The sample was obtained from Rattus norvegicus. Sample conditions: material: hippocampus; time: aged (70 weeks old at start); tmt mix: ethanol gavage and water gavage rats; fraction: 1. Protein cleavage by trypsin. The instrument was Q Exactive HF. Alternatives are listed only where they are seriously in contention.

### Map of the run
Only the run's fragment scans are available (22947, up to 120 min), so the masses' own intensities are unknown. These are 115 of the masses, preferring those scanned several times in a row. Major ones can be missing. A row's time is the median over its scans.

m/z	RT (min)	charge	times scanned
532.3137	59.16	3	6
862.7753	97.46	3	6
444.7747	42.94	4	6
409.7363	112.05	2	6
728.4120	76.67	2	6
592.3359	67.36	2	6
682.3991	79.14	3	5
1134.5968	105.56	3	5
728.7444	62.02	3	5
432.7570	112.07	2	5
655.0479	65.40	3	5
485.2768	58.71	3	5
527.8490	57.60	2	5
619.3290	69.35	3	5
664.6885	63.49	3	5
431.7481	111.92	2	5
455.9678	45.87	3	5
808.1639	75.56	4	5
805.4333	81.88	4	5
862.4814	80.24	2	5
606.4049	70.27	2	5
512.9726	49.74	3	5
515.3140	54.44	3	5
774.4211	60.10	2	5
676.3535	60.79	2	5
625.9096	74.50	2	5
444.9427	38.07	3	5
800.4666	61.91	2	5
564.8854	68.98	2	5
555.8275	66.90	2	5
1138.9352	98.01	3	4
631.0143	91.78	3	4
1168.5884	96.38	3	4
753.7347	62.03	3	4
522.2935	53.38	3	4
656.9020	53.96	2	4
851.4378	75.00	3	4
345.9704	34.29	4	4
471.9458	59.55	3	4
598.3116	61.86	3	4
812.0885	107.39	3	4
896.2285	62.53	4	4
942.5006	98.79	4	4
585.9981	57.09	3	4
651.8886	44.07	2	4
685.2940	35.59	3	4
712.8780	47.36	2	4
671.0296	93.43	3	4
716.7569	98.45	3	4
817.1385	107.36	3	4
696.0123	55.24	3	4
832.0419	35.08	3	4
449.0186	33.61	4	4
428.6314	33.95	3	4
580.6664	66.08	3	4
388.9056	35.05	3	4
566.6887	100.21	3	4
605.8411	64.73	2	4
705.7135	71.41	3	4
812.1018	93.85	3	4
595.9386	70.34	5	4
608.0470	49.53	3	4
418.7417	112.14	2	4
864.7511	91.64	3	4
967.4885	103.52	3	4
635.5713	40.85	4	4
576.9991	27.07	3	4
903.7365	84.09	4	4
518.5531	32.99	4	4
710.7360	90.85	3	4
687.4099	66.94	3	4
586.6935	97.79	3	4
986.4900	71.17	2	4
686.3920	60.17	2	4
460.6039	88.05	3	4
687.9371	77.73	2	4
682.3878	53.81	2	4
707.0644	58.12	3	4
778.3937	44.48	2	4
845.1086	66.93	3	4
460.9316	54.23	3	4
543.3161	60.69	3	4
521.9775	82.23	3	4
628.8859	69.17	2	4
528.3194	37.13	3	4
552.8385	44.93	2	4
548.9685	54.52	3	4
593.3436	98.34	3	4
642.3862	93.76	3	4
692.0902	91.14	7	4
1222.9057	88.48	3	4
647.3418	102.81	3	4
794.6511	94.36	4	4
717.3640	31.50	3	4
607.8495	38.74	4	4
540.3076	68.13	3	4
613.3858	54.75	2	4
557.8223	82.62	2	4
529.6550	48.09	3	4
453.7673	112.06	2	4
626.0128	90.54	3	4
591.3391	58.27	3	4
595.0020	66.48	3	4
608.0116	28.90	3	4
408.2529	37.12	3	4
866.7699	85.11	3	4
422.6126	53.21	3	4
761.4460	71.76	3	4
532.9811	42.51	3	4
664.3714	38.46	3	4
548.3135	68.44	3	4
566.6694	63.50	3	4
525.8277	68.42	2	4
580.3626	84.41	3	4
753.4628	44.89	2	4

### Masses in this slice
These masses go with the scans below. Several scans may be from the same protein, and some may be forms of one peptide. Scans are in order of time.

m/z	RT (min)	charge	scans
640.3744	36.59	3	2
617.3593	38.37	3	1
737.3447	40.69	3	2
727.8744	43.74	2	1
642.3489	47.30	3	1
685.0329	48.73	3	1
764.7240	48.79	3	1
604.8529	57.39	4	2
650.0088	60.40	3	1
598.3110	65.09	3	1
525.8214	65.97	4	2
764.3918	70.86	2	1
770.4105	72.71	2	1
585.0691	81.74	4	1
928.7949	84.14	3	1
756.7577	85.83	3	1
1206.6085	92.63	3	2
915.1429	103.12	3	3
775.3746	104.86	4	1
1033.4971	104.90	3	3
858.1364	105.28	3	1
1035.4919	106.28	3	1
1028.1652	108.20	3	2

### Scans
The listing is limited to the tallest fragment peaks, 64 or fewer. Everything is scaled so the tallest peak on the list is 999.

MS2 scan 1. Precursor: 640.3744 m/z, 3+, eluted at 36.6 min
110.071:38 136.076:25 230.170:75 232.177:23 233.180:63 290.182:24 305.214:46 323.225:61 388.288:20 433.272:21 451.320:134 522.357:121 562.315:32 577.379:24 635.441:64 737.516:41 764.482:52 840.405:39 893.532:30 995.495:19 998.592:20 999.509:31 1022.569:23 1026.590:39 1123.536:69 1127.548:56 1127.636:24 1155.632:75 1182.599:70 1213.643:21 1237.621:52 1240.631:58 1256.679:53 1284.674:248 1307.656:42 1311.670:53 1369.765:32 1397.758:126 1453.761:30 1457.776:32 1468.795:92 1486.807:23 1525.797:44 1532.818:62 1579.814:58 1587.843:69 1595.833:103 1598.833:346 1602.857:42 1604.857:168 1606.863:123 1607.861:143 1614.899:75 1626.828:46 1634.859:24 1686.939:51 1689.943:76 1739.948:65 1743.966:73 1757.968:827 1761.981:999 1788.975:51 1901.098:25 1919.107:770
Suggested sequence: (tmtpro)-K(tmtpro)C(cam)EEEIAK(tmtpro), very strong, 99%
Labelled peaks: 305.214 (intact tag), 451.320 (y1), 522.357 (y2), 635.441 (y3), 737.516 (b1), 764.482 (y4), 893.532 (y5), 998.592 (a3), 1022.569 (y6), 1026.590 (b3), 1127.636 (a4), 1155.632 (b4), 1182.599 (y7), 1256.679 (a5), 1284.674 (b5), 1369.765 (a6), 1397.758 (b6), 1468.795 (b7), 1919.107 (precursor)

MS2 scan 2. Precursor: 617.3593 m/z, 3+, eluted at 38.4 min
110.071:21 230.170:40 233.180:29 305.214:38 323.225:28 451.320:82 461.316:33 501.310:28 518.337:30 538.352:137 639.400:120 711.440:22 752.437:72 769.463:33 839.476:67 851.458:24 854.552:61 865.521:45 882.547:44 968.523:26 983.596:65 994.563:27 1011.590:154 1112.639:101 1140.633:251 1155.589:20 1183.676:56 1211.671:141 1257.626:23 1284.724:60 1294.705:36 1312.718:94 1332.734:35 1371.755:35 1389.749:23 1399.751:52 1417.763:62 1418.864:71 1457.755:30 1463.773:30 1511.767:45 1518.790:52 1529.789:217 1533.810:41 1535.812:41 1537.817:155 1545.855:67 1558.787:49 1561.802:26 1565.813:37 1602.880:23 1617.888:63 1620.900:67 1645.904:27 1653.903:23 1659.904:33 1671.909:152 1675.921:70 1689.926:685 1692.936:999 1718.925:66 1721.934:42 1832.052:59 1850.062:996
Suggested sequence: (tmtpro)-RGPPGLEEATSK(tmtpro), very strong, 99%
Labelled peaks: 305.214 (intact tag), 451.320 (y1), 461.316 (b1), 501.310 (b2-NH3), 518.337 (b2), 538.352 (y2), 639.400 (y3), 752.437 (b5-NH3), 769.463 (b5), 839.476 (y5), 854.552 (a6), 865.521 (b6-NH3), 882.547 (b6), 968.523 (y6), 983.596 (a7), 994.563 (b7-NH3), 1011.590 (b7), 1112.639 (a8), 1140.633 (b8), 1183.676 (a9), 1211.671 (b9), 1284.724 (a10), 1294.705 (b10-H2O), 1312.718 (b10), 1332.734 (y10), 1371.755 (y11-H2O), 1389.749 (y11), 1399.751 (b11), 1850.062 (precursor)

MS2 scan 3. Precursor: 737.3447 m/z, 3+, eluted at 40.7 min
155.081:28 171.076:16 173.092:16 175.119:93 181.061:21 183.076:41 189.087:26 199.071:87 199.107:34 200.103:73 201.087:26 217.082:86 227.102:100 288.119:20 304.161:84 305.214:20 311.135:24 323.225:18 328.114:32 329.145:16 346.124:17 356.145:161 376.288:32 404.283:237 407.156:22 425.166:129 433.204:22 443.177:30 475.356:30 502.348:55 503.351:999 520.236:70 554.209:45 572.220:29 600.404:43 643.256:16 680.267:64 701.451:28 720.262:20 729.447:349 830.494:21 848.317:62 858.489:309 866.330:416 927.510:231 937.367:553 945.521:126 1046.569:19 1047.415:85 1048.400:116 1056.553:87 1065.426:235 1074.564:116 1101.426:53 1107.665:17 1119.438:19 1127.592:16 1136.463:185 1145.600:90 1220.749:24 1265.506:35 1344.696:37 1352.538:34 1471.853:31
Suggested sequence: (tmtpro)-VVPEESEAQAEGC(cam)SEER, very strong, 99%
Labelled peaks: 173.092 (int(EA-CO)), 175.119 (y1), 183.076 (int(EA-H2O)), 189.087 (int(ES-CO)), 199.071 (int(ES-H2O)), 199.107 (int(PE-CO)), 200.103 (int(AQ)), 201.087 (int(EA)), 217.082 (int(ES)), 227.102 (int(PE)), 288.119 (int(SEA)), 304.161 (y2), 305.214 (intact tag), 311.135 (int(EAQ-H2O)), 328.114 (int(EES-H2O)), 329.145 (int(EAQ)), 346.124 (int(EES)), 356.145 (int(PEE)), 376.288 (a1), 404.283 (b1), 433.204 (y3), 443.177 (int(PEES)), 475.356 (a2), 503.351 (b2), 520.236 (y4), 572.220 (int(PEESE)), 600.404 (b3), 643.256 (int(PEESEA)), 680.267 (y5), 701.451 (a4), 720.262 (y6-NH3), 729.447 (b4), 830.494 (a5), 848.317 (y7-H2O), 858.489 (b5), 866.330 (y7), 927.510 (b6-H2O), 937.367 (y8), 945.521 (b6), 1046.569 (a7), 1047.415 (y9-H2O), 1048.400 (y9-NH3), 1056.553 (b7-H2O), 1065.426 (y9), 1074.564 (b7), 1119.438 (y10-NH3), 1127.592 (b8-H2O), 1136.463 (y10), 1145.600 (b8), 1265.506 (y11), 1344.696 (b10), 1352.538 (y12)

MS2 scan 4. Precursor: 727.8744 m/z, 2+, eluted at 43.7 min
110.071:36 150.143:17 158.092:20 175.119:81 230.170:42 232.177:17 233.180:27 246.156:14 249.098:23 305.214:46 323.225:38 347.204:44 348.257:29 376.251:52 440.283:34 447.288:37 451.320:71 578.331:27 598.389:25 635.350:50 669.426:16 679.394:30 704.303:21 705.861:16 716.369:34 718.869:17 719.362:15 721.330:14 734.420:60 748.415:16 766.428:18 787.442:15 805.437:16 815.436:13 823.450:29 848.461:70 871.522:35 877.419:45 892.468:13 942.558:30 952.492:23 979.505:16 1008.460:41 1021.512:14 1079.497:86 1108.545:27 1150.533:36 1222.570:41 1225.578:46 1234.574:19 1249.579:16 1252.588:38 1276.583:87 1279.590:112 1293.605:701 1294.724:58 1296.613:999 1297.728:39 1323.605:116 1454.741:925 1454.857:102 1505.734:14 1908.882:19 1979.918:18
Suggested sequence: (tmtpro)-AAMGVNMETAR, very strong, 99%
Labelled peaks: 158.092 (y1-NH3), 175.119 (y1), 246.156 (y2), 305.214 (intact tag), 347.204 (y3), 348.257 (a1), 376.251 (b1), 447.288 (b2), 578.331 (b3), 635.350 (b4), 704.303 (y6-NH3), 718.869 (precursor-H2O^2), 719.362 (precursor-NH3^2), 721.330 (y6), 734.420 (b5), 848.461 (b6), 877.419 (y8), 979.505 (b7), 1008.460 (y9), 1079.497 (y10), 1108.545 (b8), 1454.741 (precursor)

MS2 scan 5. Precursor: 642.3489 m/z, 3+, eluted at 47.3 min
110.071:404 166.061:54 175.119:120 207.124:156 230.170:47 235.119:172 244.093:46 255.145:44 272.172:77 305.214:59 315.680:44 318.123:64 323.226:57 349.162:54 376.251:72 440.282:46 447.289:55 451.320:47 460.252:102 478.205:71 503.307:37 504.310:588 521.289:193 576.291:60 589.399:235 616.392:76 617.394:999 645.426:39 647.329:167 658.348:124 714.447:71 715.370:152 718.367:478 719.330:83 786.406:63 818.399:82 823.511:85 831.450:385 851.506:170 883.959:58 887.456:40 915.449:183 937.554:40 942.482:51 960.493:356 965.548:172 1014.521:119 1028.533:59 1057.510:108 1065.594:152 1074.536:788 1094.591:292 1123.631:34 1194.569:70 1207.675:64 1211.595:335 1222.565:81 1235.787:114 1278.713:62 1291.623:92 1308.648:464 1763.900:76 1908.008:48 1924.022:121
Suggested sequence: (tmtpro)-AAGLPHNEIAAQIC(cam)R, very strong, 99%
Labelled peaks: 110.071 (imm H), 175.119 (y1), 207.124 (int(PH-CO)), 235.119 (int(PH)), 244.093 (int(NE)), 305.214 (intact tag), 318.123 (y2-NH3), 349.162 (int(PHN)), 376.251 (b1), 447.289 (b2), 478.205 (int(PHNE)), 504.310 (b3), 576.291 (y4), 589.399 (a4), 617.394 (b4), 647.329 (y5), 714.447 (b5), 718.367 (y6), 823.511 (a6), 831.450 (y7), 851.506 (b6), 937.554 (a7), 942.482 (y8-H2O), 960.493 (y8), 965.548 (b7), 1057.510 (y9-NH3), 1074.536 (y9), 1094.591 (b8), 1194.569 (y10-NH3), 1207.675 (b9), 1211.595 (y10), 1278.713 (b10), 1291.623 (y11-NH3), 1308.648 (y11)

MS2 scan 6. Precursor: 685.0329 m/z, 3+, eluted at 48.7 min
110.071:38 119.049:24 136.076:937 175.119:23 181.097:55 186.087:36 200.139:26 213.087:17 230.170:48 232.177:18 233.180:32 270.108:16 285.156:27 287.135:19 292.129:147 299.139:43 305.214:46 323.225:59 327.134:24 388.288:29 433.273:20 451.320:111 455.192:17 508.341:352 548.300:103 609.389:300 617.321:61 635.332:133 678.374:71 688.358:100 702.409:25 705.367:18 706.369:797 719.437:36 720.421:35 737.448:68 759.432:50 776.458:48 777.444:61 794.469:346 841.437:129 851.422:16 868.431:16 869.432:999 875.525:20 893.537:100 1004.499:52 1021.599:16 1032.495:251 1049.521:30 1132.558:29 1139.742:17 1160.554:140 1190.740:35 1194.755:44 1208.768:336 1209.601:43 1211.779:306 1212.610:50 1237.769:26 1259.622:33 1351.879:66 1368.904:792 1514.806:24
Suggested sequence: (tmtpro)-GADSAYYQVGQTGK(tmtpro), very strong, 99%
Labelled peaks: 136.076 (imm Y), 186.087 (int(GQ)), 285.156 (int(QVG)), 287.135 (int(GQT)), 292.129 (int(YQ)), 299.139 (int(YY-CO)), 305.214 (intact tag), 327.134 (int(YY)), 433.273 (b2), 451.320 (y1), 455.192 (int(YYQ)), 508.341 (y2), 548.300 (b3), 609.389 (y3), 617.321 (b4-H2O), 635.332 (b4), 678.374 (a5), 688.358 (b5-H2O), 706.369 (b5), 719.437 (y4-H2O), 720.421 (y4-NH3), 737.448 (y4), 776.458 (y5-H2O), 777.444 (y5-NH3), 794.469 (y5), 841.437 (a6), 851.422 (b6-H2O), 869.432 (b6), 875.525 (y6-H2O), 893.537 (y6), 1004.499 (a7), 1021.599 (y7), 1032.495 (b7), 1132.558 (a8), 1160.554 (b8), 1259.622 (b9)

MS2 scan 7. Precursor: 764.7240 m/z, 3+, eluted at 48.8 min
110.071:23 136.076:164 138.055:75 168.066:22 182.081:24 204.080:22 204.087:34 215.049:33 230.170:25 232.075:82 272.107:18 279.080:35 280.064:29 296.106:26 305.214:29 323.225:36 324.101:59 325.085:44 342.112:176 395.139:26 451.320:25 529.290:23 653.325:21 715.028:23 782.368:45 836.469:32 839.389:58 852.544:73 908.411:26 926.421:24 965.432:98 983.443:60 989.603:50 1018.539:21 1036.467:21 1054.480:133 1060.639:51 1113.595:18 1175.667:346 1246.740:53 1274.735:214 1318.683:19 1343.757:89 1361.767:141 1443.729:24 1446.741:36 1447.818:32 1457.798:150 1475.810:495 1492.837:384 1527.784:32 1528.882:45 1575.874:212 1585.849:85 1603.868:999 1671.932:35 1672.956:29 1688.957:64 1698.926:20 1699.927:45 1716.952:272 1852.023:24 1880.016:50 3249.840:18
Suggested sequence: (tmtpro)-K(tmtpro)DHADVSNQLYAC(cam)Y, very strong, 99%
Labelled peaks: 110.071 (imm H), 136.076 (imm Y), 182.081 (y1), 204.080 (int(AC(cam)-CO)), 232.075 (int(AC(cam))), 305.214 (intact tag), 324.101 (y2-H2O), 342.112 (y2), 395.139 (y3-H2O), 852.544 (b2), 989.603 (b3), 1060.639 (b4), 1175.667 (b5), 1246.740 (a6), 1274.735 (b6), 1343.757 (b7-H2O), 1361.767 (b7), 1447.818 (a8), 1457.798 (b8-H2O), 1475.810 (b8), 1575.874 (a9), 1585.849 (b9-H2O), 1603.868 (b9), 1688.957 (a10), 1699.927 (b10-NH3), 1716.952 (b10), 1852.023 (a11), 1880.016 (b11)

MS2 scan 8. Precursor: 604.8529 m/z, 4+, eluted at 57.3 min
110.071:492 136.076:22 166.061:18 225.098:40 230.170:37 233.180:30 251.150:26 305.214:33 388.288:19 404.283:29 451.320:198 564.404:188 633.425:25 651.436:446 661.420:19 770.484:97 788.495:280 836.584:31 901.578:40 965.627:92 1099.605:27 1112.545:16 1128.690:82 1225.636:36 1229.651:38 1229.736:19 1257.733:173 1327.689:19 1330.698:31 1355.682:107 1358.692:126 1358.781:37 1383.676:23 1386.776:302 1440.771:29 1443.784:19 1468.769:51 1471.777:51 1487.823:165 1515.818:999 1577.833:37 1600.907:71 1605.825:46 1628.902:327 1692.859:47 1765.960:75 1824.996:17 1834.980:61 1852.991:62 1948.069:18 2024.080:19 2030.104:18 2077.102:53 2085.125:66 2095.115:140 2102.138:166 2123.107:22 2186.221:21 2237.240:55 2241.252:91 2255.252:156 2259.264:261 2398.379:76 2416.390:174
Suggested sequence: (tmtpro)-VK(tmtpro)EYEEEIHSLK(tmtpro), very strong, 99%
Labelled peaks: 110.071 (imm H), 136.076 (imm Y), 225.098 (int(HS)), 251.150 (int(IH)), 305.214 (intact tag), 404.283 (b1), 451.320 (y1), 564.404 (y2), 633.425 (y3-H2O), 651.436 (y3), 770.484 (y4-H2O), 788.495 (y4), 836.584 (b2), 901.578 (y5), 965.627 (b3), 1128.690 (b4), 1229.736 (a5), 1257.733 (b5), 1358.781 (a6), 1386.776 (b6), 1487.823 (a7), 1515.818 (b7), 1600.907 (a8), 1628.902 (b8), 1765.960 (b9), 1824.996 (a10), 1834.980 (b10-H2O), 1852.991 (b10), 1948.069 (b11-H2O), 2416.390 (precursor)

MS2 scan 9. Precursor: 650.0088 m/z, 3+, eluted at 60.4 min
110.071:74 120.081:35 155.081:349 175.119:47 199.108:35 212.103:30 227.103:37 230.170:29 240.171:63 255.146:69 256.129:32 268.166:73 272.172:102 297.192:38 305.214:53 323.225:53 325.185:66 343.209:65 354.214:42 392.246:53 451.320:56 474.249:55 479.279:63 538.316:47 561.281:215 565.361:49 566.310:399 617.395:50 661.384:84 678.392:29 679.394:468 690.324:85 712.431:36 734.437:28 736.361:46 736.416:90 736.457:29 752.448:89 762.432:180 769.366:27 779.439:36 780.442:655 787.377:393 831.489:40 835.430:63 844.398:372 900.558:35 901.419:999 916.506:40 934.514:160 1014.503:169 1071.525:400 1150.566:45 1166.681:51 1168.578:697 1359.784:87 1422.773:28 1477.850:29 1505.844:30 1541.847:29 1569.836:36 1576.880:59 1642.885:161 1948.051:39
Suggested sequence: (tmtpro)-SSSLTPGLGGPESMAPR, very strong, 99%
Labelled peaks: 155.081 (int(PG)), 175.119 (y1), 199.108 (int(TP)), 212.103 (int(GGP)), 227.103 (int(PE)), 255.146 (y2-NH3), 256.129 (int(TPG)), 268.166 (int(PGL)), 272.172 (y2), 305.214 (intact tag), 325.185 (int(PGLG)), 343.209 (y3), 392.246 (b1), 474.249 (y4), 479.279 (b2), 538.316 (a3), 561.281 (y5), 566.310 (b3), 661.384 (b4-H2O), 679.394 (b4), 690.324 (y6), 752.448 (a5), 762.432 (b5-H2O), 769.366 (y7-H2O), 780.442 (b5), 787.377 (y7), 844.398 (y8), 901.419 (y9), 916.506 (b7-H2O), 934.514 (b7), 1014.503 (y10), 1071.525 (y11), 1150.566 (y12-H2O), 1168.578 (y12)

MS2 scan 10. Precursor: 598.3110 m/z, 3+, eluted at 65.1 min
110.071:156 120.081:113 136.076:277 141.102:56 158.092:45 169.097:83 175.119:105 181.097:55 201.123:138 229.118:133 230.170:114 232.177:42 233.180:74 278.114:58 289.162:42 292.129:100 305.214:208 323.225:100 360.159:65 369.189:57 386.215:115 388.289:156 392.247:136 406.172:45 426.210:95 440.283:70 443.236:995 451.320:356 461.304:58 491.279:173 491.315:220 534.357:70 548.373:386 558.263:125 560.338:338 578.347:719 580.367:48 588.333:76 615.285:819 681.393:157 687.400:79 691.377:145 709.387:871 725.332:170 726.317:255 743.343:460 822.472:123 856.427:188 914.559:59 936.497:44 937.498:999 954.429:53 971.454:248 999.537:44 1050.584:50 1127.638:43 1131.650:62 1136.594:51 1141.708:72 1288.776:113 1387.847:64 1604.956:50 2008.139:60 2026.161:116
Suggested sequence: (tmtpro)-SVSMLDLQGDGPGGR, very strong, 99%
Labelled peaks: 158.092 (y1-NH3), 175.119 (y1), 201.123 (int(LD-CO)), 229.118 (int(LD)), 289.162 (y3), 305.214 (intact tag), 360.159 (int(MLD)), 369.189 (y4-NH3), 386.215 (y4), 392.247 (b1), 426.210 (y5-NH3), 443.236 (y5), 491.315 (b2), 558.263 (y6), 560.338 (b3-H2O), 578.347 (b3), 615.285 (y7), 681.393 (a4), 691.377 (b4-H2O), 709.387 (b4), 725.332 (y8-H2O), 726.317 (y8-NH3), 743.343 (y8), 822.472 (b5), 856.427 (y9), 937.498 (b6), 954.429 (y10-NH3), 971.454 (y10), 1050.584 (b7)

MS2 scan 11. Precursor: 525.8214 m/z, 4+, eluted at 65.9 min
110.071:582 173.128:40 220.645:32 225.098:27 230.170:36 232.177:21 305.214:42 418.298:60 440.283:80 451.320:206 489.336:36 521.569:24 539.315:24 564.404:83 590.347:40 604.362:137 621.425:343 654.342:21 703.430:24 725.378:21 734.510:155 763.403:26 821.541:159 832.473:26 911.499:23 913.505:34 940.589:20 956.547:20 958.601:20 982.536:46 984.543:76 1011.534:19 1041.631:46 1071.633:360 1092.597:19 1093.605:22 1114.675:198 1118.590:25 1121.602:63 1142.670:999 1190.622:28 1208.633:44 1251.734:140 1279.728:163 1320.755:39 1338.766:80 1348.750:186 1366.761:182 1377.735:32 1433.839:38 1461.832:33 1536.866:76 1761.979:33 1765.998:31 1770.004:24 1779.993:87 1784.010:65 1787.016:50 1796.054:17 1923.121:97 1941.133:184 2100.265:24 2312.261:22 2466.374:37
Suggested sequence: (tmtpro)-FAARPIFC(cam)VLGIK(tmtpro), moderate, 75%
Labelled peaks: 305.214 (intact tag), 451.320 (y1), 521.569 (precursor-NH3^4), 564.404 (y2), 621.425 (y3), 734.510 (y4), 1338.766 (a9), 1348.750 (b9-H2O), 1366.761 (b9), 1461.832 (b10-H2O), 1536.866 (b11), 2100.265 (precursor)

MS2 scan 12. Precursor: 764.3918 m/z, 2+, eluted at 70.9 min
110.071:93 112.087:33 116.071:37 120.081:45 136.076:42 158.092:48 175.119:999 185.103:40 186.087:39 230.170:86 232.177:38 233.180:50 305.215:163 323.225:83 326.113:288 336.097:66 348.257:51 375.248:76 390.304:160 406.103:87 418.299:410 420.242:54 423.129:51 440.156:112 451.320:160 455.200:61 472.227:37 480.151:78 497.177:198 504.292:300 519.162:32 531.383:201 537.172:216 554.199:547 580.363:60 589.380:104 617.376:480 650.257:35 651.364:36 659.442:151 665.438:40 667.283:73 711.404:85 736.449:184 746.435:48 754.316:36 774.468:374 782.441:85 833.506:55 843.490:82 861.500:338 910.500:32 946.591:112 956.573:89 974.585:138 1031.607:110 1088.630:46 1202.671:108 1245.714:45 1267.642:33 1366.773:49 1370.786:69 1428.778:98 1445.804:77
Suggested sequence: (tmtpro)-ILQDSLGGNC(triox)R, strong, 90%
Labelled peaks: 112.087 (imm R-NH3), 158.092 (y1-NH3), 175.119 (y1), 305.215 (intact tag), 326.113 (y2), 390.304 (a1), 418.299 (b1), 423.129 (y3-NH3), 440.156 (y3), 480.151 (y4-NH3), 497.177 (y4), 531.383 (b2), 537.172 (y5-NH3), 554.199 (y5), 650.257 (y6-NH3), 659.442 (b3), 667.283 (y6), 754.316 (y7), 774.468 (b4), 833.506 (a5), 843.490 (b5-H2O), 861.500 (b5), 946.591 (a6), 956.573 (b6-H2O), 974.585 (b6), 1031.607 (b7), 1088.630 (b8), 1202.671 (b9)

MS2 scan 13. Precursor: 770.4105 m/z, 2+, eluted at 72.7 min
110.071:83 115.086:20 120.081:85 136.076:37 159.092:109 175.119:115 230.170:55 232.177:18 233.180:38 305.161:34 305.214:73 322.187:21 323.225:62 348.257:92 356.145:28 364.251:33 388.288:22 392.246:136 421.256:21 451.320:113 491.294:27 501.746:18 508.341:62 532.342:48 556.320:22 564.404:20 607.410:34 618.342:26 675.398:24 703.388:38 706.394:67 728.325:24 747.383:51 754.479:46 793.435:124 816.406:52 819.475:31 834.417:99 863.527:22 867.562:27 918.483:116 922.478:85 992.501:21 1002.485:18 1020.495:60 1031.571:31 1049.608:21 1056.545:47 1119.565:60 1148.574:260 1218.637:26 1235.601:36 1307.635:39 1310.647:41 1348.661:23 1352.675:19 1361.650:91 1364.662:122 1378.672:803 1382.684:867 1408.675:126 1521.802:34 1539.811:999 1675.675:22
Suggested sequence: (tmtpro)-SPEESWVVFR, very strong, 99%
Labelled peaks: 120.081 (imm F), 159.092 (imm W), 175.119 (y1), 305.161 (y2-NH3), 305.214 (intact tag), 322.187 (y2), 356.145 (int(PEE)), 364.251 (a1), 392.246 (b1), 421.256 (y3), 618.342 (b3), 728.325 (int(PEESWV)), 747.383 (b4), 793.435 (y6), 816.406 (b5-H2O), 834.417 (b5), 922.478 (y7), 992.501 (a6), 1002.485 (b6-H2O), 1020.495 (b6), 1119.565 (b7), 1148.574 (y9), 1218.637 (b8), 1539.811 (precursor)

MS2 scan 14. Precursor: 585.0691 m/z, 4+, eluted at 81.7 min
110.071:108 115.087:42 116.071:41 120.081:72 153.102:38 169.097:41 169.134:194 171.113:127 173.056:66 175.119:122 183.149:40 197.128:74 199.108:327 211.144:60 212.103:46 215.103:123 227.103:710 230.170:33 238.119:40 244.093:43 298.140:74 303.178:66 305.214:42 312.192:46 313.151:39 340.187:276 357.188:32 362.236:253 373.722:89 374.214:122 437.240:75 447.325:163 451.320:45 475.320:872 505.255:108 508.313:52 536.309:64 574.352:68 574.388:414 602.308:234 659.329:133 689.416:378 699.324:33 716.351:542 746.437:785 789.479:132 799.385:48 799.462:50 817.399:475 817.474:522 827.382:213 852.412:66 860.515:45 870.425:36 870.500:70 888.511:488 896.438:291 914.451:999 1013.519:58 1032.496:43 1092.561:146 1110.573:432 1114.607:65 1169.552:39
Suggested sequence: (tmtpro)-GIVN(deam)GAAPELPVPTGGPMAGAR, very strong, 99%
Labelled peaks: 169.097 (int(AP)), 169.134 (int(PV-CO)), 171.113 (int(PT-CO)), 173.056 (int(N(deam)G)), 175.119 (y1), 183.149 (int(LP-CO)), 197.128 (int(PV)), 199.108 (int(PT)), 211.144 (int(LP)), 212.103 (int(GGP)), 215.103 (int(VN(deam))), 227.103 (int(PE)), 244.093 (int(N(deam)GA)), 298.140 (int(APE)), 303.178 (y3), 305.214 (intact tag), 313.151 (int(PTGG)), 340.187 (int(PEL)), 357.188 (y4-NH3), 362.236 (b1), 374.214 (y4), 437.240 (int(PELP)), 447.325 (a2), 475.320 (b2), 505.255 (y5), 536.309 (int(PELPV)), 574.388 (b3), 602.308 (y6), 659.329 (y7), 689.416 (b4), 699.324 (y8-NH3), 716.351 (y8), 746.437 (b5), 789.479 (a6), 799.385 (y9-H2O), 799.462 (b6-H2O), 817.399 (y9), 817.474 (b6), 860.515 (a7), 870.500 (b7-H2O), 888.511 (b7), 896.438 (y10-H2O), 914.451 (y10), 1013.519 (y11), 1092.561 (y12-H2O), 1110.573 (y12), 1114.607 (b9)

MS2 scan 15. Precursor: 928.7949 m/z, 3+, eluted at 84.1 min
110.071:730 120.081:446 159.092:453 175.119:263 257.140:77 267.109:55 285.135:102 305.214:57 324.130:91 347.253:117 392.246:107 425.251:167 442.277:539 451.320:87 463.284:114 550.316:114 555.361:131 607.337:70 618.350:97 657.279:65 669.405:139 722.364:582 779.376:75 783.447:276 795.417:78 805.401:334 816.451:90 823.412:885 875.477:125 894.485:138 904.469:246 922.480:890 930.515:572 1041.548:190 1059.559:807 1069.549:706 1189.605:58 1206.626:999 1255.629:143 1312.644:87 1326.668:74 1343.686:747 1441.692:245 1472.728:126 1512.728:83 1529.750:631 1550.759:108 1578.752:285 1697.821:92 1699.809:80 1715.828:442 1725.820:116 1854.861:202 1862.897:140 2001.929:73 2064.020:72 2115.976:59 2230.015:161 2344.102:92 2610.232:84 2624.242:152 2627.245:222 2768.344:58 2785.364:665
Suggested sequence: (tmtpro)-SASGDTVFWGEHFEFNNLPAVR, very strong, 99%
Labelled peaks: 110.071 (imm H), 120.081 (imm F), 159.092 (imm W), 175.119 (y1), 257.140 (int(HF-CO)), 267.109 (int(EH)), 285.135 (int(HF)), 305.214 (intact tag), 324.130 (int(GEH)), 392.246 (b1), 425.251 (y4-NH3), 442.277 (y4), 463.284 (b2), 550.316 (b3), 555.361 (y5), 607.337 (b4), 669.405 (y6), 722.364 (b5), 783.447 (y7), 795.417 (a6), 805.401 (b6-H2O), 823.412 (b6), 894.485 (a7), 904.469 (b7-H2O), 922.480 (b7), 930.515 (y8), 1041.548 (y9-H2O), 1059.559 (y9), 1069.549 (b8), 1189.605 (y10-NH3), 1206.626 (y10), 1255.629 (b9), 1312.644 (b10), 1326.668 (y11-NH3), 1343.686 (y11), 1441.692 (b11), 1472.728 (y12), 1512.728 (y13-NH3), 1529.750 (y13), 1550.759 (a12), 1578.752 (b12), 1697.821 (y14-H2O), 1715.828 (y14), 1725.820 (b13), 1854.861 (b14), 1862.897 (y15), 2001.929 (b15), 2115.976 (b16), 2230.015 (b17)

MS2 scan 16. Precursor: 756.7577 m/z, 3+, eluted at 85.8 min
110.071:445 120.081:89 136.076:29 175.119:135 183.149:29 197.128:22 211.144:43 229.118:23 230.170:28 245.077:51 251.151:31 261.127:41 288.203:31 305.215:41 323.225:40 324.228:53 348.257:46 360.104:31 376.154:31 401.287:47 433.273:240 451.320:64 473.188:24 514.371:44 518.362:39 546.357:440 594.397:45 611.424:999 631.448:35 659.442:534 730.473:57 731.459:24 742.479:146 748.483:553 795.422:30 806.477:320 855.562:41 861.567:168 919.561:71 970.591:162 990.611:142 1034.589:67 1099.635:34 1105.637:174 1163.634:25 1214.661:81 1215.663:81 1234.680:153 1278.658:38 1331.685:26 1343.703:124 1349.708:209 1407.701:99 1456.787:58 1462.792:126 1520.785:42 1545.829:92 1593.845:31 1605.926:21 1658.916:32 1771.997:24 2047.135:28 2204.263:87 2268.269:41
Suggested sequence: (tmtpro)-QLLM(ox)LDEDEIHPLLIR, very strong, 99%
Labelled peaks: 110.071 (imm H), 175.119 (y1), 183.149 (int(PL-CO)), 211.144 (int(PL)), 229.118 (int(LD)), 245.077 (int(DE)), 251.151 (int(IH)), 261.127 (int(LM(ox))), 288.203 (y2), 305.215 (intact tag), 324.228 (int(PLL)), 360.104 (int(DED)), 376.154 (int(M(ox)LD)), 401.287 (y3), 433.273 (b1), 473.188 (int(LDED)), 514.371 (y4), 518.362 (a2), 546.357 (b2), 594.397 (y5-NH3), 611.424 (y5), 631.448 (a3), 659.442 (b3), 731.459 (y6-NH3), 742.479 (b4-CH4SO), 748.483 (y6), 806.477 (b4), 855.562 (b5-CH4SO), 861.567 (y7), 919.561 (b5), 970.591 (b6-CH4SO), 990.611 (y8), 1034.589 (b6), 1099.635 (b7-CH4SO), 1105.637 (y9), 1163.634 (b7), 1214.661 (b8-CH4SO), 1215.663 (b8-CH4SO isotope), 1234.680 (y10), 1278.658 (b8), 1331.685 (y11-H2O), 1343.703 (b9-CH4SO), 1349.708 (y11), 1407.701 (b9), 1456.787 (b10-CH4SO), 1462.792 (y12), 1520.785 (b10), 1545.829 (y13-CH4SO), 1593.845 (b11-CH4SO), 1658.916 (y14-CH4SO), 1771.997 (y15-CH4SO), 2268.269 (precursor)

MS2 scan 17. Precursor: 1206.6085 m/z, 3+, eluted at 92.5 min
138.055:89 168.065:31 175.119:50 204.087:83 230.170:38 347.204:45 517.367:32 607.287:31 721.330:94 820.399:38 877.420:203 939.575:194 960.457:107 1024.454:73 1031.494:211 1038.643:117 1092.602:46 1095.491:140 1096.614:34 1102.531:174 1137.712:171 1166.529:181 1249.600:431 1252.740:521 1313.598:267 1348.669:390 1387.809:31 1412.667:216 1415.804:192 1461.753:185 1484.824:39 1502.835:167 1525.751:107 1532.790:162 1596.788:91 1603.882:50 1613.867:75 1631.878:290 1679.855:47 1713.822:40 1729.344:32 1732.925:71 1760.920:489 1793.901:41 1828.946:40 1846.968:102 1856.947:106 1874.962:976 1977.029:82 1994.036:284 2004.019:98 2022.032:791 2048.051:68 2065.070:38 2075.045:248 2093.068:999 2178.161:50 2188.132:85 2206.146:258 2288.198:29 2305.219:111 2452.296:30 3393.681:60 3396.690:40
Compared with scan 4, the neutral mass is about 2163.07 Da heavier. Shared peaks include that scan's y1, y3, y6 and y8.
Suggested sequence: (tmtpro)-SK(tmtpro)DVVDYSEENFAIVFAAM(ox)GVNMETAR, very strong, 99%
Labelled peaks: 175.119 (y1), 347.204 (y3), 607.287 (y5), 721.330 (y6), 820.399 (y7), 877.420 (y8), 939.575 (b3), 960.457 (y9-CH4SO), 1024.454 (y9), 1031.494 (y10-CH4SO), 1038.643 (b4), 1095.491 (y10), 1102.531 (y11-CH4SO), 1137.712 (b5), 1166.529 (y11), 1249.600 (y12-CH4SO), 1252.740 (b6), 1313.598 (y12), 1348.669 (y13-CH4SO), 1387.809 (a7), 1412.667 (y13), 1415.804 (b7), 1461.753 (y14-CH4SO), 1484.824 (b8-H2O), 1502.835 (b8), 1525.751 (y14), 1532.790 (y15-CH4SO), 1596.788 (y15), 1603.882 (a9), 1613.867 (b9-H2O), 1631.878 (b9), 1679.855 (y16-CH4SO), 1732.925 (a10), 1760.920 (b10), 1793.901 (y17-CH4SO), 1846.968 (a11), 1856.947 (b11-H2O), 1874.962 (b11), 1994.036 (a12), 2004.019 (b12-H2O), 2022.032 (b12), 2065.070 (a13), 2075.045 (b13-H2O), 2093.068 (b13), 2178.161 (a14), 2188.132 (b14-H2O), 2206.146 (b14), 2288.198 (b15-NH3), 2305.219 (b15), 2452.296 (b16)

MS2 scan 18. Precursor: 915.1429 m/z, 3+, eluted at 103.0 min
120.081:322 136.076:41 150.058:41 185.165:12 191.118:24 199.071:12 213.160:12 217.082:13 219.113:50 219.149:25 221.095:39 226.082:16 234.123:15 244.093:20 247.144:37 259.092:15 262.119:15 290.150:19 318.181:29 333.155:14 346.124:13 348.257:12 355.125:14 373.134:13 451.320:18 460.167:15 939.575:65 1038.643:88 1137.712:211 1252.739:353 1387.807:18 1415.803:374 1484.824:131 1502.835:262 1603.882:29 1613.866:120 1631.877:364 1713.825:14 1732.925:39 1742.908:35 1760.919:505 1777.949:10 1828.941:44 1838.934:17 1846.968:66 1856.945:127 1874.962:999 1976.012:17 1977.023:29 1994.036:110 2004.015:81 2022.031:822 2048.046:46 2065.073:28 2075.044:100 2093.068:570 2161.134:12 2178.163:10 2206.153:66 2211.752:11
Compared with scan 17, the neutral mass is about 874.40 Da lighter. The peaks in common include scan 17's b7, b8, b9, b10, b11, b12, b13 and b14. Shifted by that mass: scan 17's y9 to 150.058 (y1 here), y10 to 221.095 (y2 here).
Suggested sequence: (tmtpro)-SK(tmtpro)DVVDYSEENFAIVFAAM, very strong, 99%
Labelled peaks: 120.081 (imm F), 136.076 (imm Y), 150.058 (y1), 185.165 (int(IV-CO)), 191.118 (int(FA-CO)), 199.071 (int(SE-H2O)), 213.160 (int(IV)), 217.082 (int(SE)), 219.113 (int(FA)), 219.149 (int(VF-CO)), 221.095 (y2), 226.082 (int(EN-H2O)), 234.123 (int(NF-CO)), 244.093 (int(EN)), 247.144 (int(VF)), 259.092 (int(EE)), 262.119 (int(NF)), 290.150 (int(FAA)), 318.181 (int(VFA)), 333.155 (int(NFA)), 346.124 (int(SEE)), 355.125 (int(EEN-H2O)), 373.134 (int(EEN)), 460.167 (int(SEEN)), 939.575 (b3), 1038.643 (b4), 1137.712 (b5), 1252.739 (b6), 1387.807 (a7), 1415.803 (b7), 1484.824 (b8-H2O), 1502.835 (b8), 1603.882 (a9), 1613.866 (b9-H2O), 1631.877 (b9), 1732.925 (a10), 1742.908 (b10-H2O), 1760.919 (b10), 1846.968 (a11), 1856.945 (b11-H2O), 1874.962 (b11), 1994.036 (a12), 2004.015 (b12-H2O), 2022.031 (b12), 2065.073 (a13), 2075.044 (b13-H2O), 2093.068 (b13), 2178.163 (a14), 2206.153 (b14)

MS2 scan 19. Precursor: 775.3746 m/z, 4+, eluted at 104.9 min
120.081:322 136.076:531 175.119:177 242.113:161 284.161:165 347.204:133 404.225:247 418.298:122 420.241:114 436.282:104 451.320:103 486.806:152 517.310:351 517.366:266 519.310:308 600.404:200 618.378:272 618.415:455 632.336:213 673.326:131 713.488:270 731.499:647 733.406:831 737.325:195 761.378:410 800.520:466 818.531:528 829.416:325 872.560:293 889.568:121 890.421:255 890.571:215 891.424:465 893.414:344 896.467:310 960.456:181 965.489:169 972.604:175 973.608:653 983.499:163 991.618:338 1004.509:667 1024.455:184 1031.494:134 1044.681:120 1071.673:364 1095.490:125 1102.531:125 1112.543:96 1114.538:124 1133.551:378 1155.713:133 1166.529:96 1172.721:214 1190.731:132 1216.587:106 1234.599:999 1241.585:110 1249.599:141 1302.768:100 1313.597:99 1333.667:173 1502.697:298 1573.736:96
Against scan 17, this peptide measures about 519.33 Da lighter. Shared peaks include scan 17's y1, y3, y9, y10, y11 and y12. Shifted by that mass: scan 17's b3 to 420.241 (b1 here), b4 to 519.310 (b2 here), b5 to 618.378 (b3 here), b6 to 733.406 (b4 here), b7 to 896.467 (b5 here).
Suggested sequence: (tmtpro)-DVVDYSEENFAIVFAAMGVNM(ox)ETAR, very strong, 99%
Labelled peaks: 120.081 (imm F), 136.076 (imm Y), 175.119 (y1), 347.204 (y3), 420.241 (b1), 519.310 (b2), 618.378 (b3), 673.326 (y6-CH4SO), 733.406 (b4), 737.325 (y6), 829.416 (y8-CH4SO), 893.414 (y8), 896.467 (b5), 960.456 (y9-CH4SO), 965.489 (b6-H2O), 983.499 (b6), 1024.455 (y9), 1031.494 (y10-CH4SO), 1095.490 (y10), 1102.531 (y11-CH4SO), 1112.543 (b7), 1166.529 (y11), 1241.585 (b8), 1249.599 (y12-CH4SO), 1313.597 (y12), 1502.697 (b10), 1573.736 (b11)
Probable second peptide in the scan: (tmtpro)-LVTLSATVTELEEDLGTAR [z=3] - 404.225 (y4), 517.310 (y5), 517.366 (b2), 618.415 (b3), 632.336 (y6), 731.499 (b4), 761.378 (y7), 818.531 (b5), 889.568 (b6), 890.421 (y8), 1190.731 (b9)

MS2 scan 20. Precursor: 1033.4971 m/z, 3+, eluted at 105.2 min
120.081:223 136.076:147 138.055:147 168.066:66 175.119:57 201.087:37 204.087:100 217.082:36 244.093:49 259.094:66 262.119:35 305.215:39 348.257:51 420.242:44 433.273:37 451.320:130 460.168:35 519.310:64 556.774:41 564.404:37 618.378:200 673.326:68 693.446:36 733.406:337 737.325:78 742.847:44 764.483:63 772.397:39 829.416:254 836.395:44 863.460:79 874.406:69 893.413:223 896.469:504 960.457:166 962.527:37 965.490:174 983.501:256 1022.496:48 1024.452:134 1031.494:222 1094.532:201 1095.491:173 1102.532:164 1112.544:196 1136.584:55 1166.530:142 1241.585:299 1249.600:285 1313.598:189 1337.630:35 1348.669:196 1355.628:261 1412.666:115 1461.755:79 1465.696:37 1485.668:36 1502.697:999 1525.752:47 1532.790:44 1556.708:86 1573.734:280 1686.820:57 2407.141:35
Same neutral mass as scan 19, in a different charge state and at about the same time. The peaks in common include that scan's b11, y1, y6, y8, y9, y10, y11 and y12.
Suggested sequence: (tmtpro)-DVVDYSEENFAIVFAAMGVNM(ox)ETAR, very strong, 99%
Labelled peaks: 120.081 (imm F), 136.076 (imm Y), 175.119 (y1), 217.082 (int(SE)), 244.093 (int(EN)), 259.094 (int(EE)), 262.119 (int(NF)), 305.215 (intact tag), 420.242 (b1), 460.168 (int(SEEN)), 519.310 (b2), 618.378 (b3), 673.326 (y6-CH4SO), 733.406 (b4), 737.325 (y6), 772.397 (y7-CH4SO), 829.416 (y8-CH4SO), 836.395 (y7), 893.413 (y8), 896.469 (b5), 960.457 (y9-CH4SO), 965.490 (b6-H2O), 983.501 (b6), 1024.452 (y9), 1031.494 (y10-CH4SO), 1094.532 (b7-H2O), 1095.491 (y10), 1102.532 (y11-CH4SO), 1112.544 (b7), 1166.530 (y11), 1241.585 (b8), 1249.600 (y12-CH4SO), 1313.598 (y12), 1337.630 (b9-H2O), 1348.669 (y13-CH4SO), 1355.628 (b9), 1412.666 (y13), 1461.755 (y14-CH4SO), 1485.668 (b10-NH3), 1502.697 (b10), 1525.752 (y14), 1532.790 (y15-CH4SO), 1556.708 (b11-NH3), 1573.734 (b11), 1686.820 (b12)

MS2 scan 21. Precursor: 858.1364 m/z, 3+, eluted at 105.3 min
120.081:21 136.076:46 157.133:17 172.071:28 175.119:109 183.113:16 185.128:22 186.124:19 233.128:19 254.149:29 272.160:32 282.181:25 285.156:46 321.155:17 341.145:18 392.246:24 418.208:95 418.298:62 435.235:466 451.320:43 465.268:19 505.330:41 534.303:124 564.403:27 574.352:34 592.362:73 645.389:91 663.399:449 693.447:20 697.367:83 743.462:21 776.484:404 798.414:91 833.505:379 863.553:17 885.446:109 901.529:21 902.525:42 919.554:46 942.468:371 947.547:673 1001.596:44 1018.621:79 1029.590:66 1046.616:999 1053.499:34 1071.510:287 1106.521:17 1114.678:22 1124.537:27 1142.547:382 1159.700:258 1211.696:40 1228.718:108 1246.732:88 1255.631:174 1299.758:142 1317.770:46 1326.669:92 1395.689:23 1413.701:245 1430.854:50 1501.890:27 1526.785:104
Suggested sequence: (tmtpro)-SLSALGNVISALAEGSTYVPYR, very strong, 99%
Labelled peaks: 136.076 (imm Y), 157.133 (int(AL-CO)), 172.071 (int(GN)), 175.119 (y1), 185.128 (int(AL)), 254.149 (int(LSA-H2O)), 272.160 (int(LSA)), 285.156 (int(LGN)), 321.155 (y2-NH3), 392.246 (b1), 418.208 (y3-NH3), 435.235 (y3), 505.330 (b2), 534.303 (y4), 574.352 (b3-H2O), 592.362 (b3), 645.389 (b4-H2O), 663.399 (b4), 697.367 (y5), 776.484 (b5), 798.414 (y6), 833.505 (b6), 885.446 (y7), 919.554 (a7), 942.468 (y8), 947.547 (b7), 1018.621 (a8), 1029.590 (b8-NH3), 1046.616 (b8), 1053.499 (y9-H2O), 1071.510 (y9), 1124.537 (y10-H2O), 1142.547 (y10), 1159.700 (b9), 1228.718 (b10-H2O), 1246.732 (b10), 1255.631 (y11), 1299.758 (b11-H2O), 1317.770 (b11), 1326.669 (y12), 1395.689 (y13-H2O), 1413.701 (y13), 1430.854 (b12), 1501.890 (b13), 1526.785 (y14)

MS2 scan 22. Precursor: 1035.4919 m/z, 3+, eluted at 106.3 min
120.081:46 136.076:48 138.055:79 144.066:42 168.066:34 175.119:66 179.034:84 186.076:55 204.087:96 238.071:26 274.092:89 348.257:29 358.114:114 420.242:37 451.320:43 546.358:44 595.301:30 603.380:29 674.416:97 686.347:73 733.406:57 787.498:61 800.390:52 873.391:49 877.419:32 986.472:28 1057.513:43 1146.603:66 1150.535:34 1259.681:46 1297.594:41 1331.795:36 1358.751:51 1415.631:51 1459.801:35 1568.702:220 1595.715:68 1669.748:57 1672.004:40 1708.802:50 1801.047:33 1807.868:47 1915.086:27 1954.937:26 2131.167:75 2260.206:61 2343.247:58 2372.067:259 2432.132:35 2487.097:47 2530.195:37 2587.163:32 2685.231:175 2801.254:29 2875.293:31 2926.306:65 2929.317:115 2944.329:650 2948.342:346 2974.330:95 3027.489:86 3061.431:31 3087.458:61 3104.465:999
Suggested sequence: (tmtpro)-DVVDYSEENFAIVFAAMGVNMETAR plus a sodium ion in place of a proton (+21.982 Da), site not determined, weak, 40%
Labelled peaks: 120.081 (imm F), 136.076 (imm Y), 175.119 (y1), 420.242 (b1), 733.406 (b4), 877.419 (y8), 1150.535 (y11), 1297.594 (y12), 1595.715 (b11), 1708.802 (b12), 1807.868 (b13), 1954.937 (b14), 2372.067 (y21), 2487.097 (y22), 2685.231 (y24), 3104.465 (precursor)

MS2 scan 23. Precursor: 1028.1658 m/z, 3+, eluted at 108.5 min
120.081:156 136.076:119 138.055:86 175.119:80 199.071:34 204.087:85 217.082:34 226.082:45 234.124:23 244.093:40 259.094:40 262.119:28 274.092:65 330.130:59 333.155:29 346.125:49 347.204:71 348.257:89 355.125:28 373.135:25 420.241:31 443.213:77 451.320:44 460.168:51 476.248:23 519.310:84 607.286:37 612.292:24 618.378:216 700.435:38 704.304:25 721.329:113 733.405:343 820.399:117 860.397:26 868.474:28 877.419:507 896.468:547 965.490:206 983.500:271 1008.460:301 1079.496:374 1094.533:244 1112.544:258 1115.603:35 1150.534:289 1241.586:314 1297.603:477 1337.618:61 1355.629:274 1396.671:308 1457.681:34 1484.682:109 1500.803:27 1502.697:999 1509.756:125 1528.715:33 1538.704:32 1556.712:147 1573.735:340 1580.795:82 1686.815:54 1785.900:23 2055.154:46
Against scan 19, this peptide measures about 15.99 Da lighter. The peaks in common include scan 19's b5, b6, b7, b8, b10, b11, y1 and y3. Moved by the same mass: scan 19's y6 to 721.329, y8 to 877.419, y9 to 1008.460, y10 to 1079.496, y11 to 1150.534.
Suggested sequence: (tmtpro)-DVVDYSEENFAIVFAAMGVNMETAR, very strong, 99%
Labelled peaks: 120.081 (imm F), 136.076 (imm Y), 175.119 (y1), 199.071 (int(SE-H2O)), 217.082 (int(SE)), 226.082 (int(EN-H2O)), 234.124 (int(NF-CO)), 244.093 (int(EN)), 259.094 (int(EE)), 262.119 (int(NF)), 333.155 (int(NFA)), 346.125 (int(SEE)), 347.204 (y3), 355.125 (int(EEN-H2O)), 373.135 (int(EEN)), 420.241 (b1), 460.168 (int(SEEN)), 476.248 (y4), 519.310 (b2), 607.286 (y5), 618.378 (b3), 704.304 (y6-NH3), 721.329 (y6), 733.405 (b4), 820.399 (y7), 860.397 (y8-NH3), 868.474 (a5), 877.419 (y8), 896.468 (b5), 965.490 (b6-H2O), 983.500 (b6), 1008.460 (y9), 1079.496 (y10), 1094.533 (b7-H2O), 1112.544 (b7), 1150.534 (y11), 1241.586 (b8), 1297.603 (y12), 1337.618 (b9-H2O), 1355.629 (b9), 1396.671 (y13), 1484.682 (b10-H2O), 1502.697 (b10), 1509.756 (y14), 1556.712 (b11-NH3), 1573.735 (b11), 1580.795 (y15), 1686.815 (b12), 1785.900 (b13)

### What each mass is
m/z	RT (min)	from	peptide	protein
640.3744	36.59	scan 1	(tmtpro)-K(tmtpro)C(cam)EEEIAK(tmtpro)	Kif5b
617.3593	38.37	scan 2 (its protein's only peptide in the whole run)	(tmtpro)-RGPPGLEEATSK(tmtpro)	Usp19 (rests on one peptide)
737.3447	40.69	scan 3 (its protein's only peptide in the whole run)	(tmtpro)-VVPEESEAQAEGC(cam)SEER	Nhp2 (rests on one peptide)
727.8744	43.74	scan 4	(tmtpro)-AAMGVNMETAR	Atp6v1b2
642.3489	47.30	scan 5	(tmtpro)-AAGLPHNEIAAQIC(cam)R	Atp6v1b2
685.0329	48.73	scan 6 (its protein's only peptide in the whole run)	(tmtpro)-GADSAYYQVGQTGK(tmtpro)	Pikfyve (rests on one peptide)
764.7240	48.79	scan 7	(tmtpro)-K(tmtpro)DHADVSNQLYAC(cam)Y	Atp6v1b2
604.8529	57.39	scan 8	(tmtpro)-VK(tmtpro)EYEEEIHSLK(tmtpro)	Syngap1
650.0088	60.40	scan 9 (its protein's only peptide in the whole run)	(tmtpro)-SSSLTPGLGGPESMAPR	Shisa7 (rests on one peptide)
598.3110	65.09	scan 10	(tmtpro)-SVSMLDLQGDGPGGR	Syngap1
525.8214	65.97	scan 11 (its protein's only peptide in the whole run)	(tmtpro)-FAARPIFC(cam)VLGIK(tmtpro) (uncertain)	RCG55309 (A6KF18), if the peptide is right (rests on one peptide)
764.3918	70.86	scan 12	(tmtpro)-ILQDSLGGNC(triox)R	Kif5b (or a close relative)
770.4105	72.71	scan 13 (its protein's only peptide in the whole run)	(tmtpro)-SPEESWVVFR	Snx16 (rests on one peptide)
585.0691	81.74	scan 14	(tmtpro)-GIVN(deam)GAAPELPVPTGGPMAGAR	Atp6v1b2
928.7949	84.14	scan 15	(tmtpro)-SASGDTVFWGEHFEFNNLPAVR	Syngap1
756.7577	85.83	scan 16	(tmtpro)-QLLM(ox)LDEDEIHPLLIR	Syngap1
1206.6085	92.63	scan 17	(tmtpro)-SK(tmtpro)DVVDYSEENFAIVFAAM(ox)GVNMETAR	Atp6v1b2
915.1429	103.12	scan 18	(tmtpro)-SK(tmtpro)DVVDYSEENFAIVFAAM	Atp6v1b2
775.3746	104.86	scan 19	(tmtpro)-DVVDYSEENFAIVFAAMGVNM(ox)ETAR	Atp6v1b2
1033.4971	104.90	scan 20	(tmtpro)-DVVDYSEENFAIVFAAMGVNM(ox)ETAR	Atp6v1b2
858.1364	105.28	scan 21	(tmtpro)-SLSALGNVISALAEGSTYVPYR	Kif5b
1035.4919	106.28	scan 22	(tmtpro)-DVVDYSEENFAIVFAAMGVNMETAR + a sodium ion in place of a proton (+21.982 Da) (site open) (only a guess)	Atp6v1b2, if the peptide is right
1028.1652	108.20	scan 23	(tmtpro)-DVVDYSEENFAIVFAAMGVNMETAR	Atp6v1b2

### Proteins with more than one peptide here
- Scans 1, 12 and 21: 3 peptides of Kinesin-1 heavy chain (Kif5b, Q2PQA9). These scans cover residues 257-278, 285-295 and 420-427 of its 963 residues. 1 of the peptides could also come from a close relative.
- Scans 4, 5, 7, 14, 17, 18, 19, 20 and 23: 7 peptides of V-type proton ATPase subunit B, brain isoform (Atp6v1b2, P62815). These scans cover residues 8-29, 194-208, 216-242 and 413-426 of its 511 residues. Scan 22 may belong here too.
- Scans 8, 10, 15 and 16: 4 peptides of Ras/Rap GTPase-activating protein SynGAP (Syngap1, Q9QUH6). These scans cover residues 55-70, 300-321, 840-854 and 1195-1206 of its 1308 residues.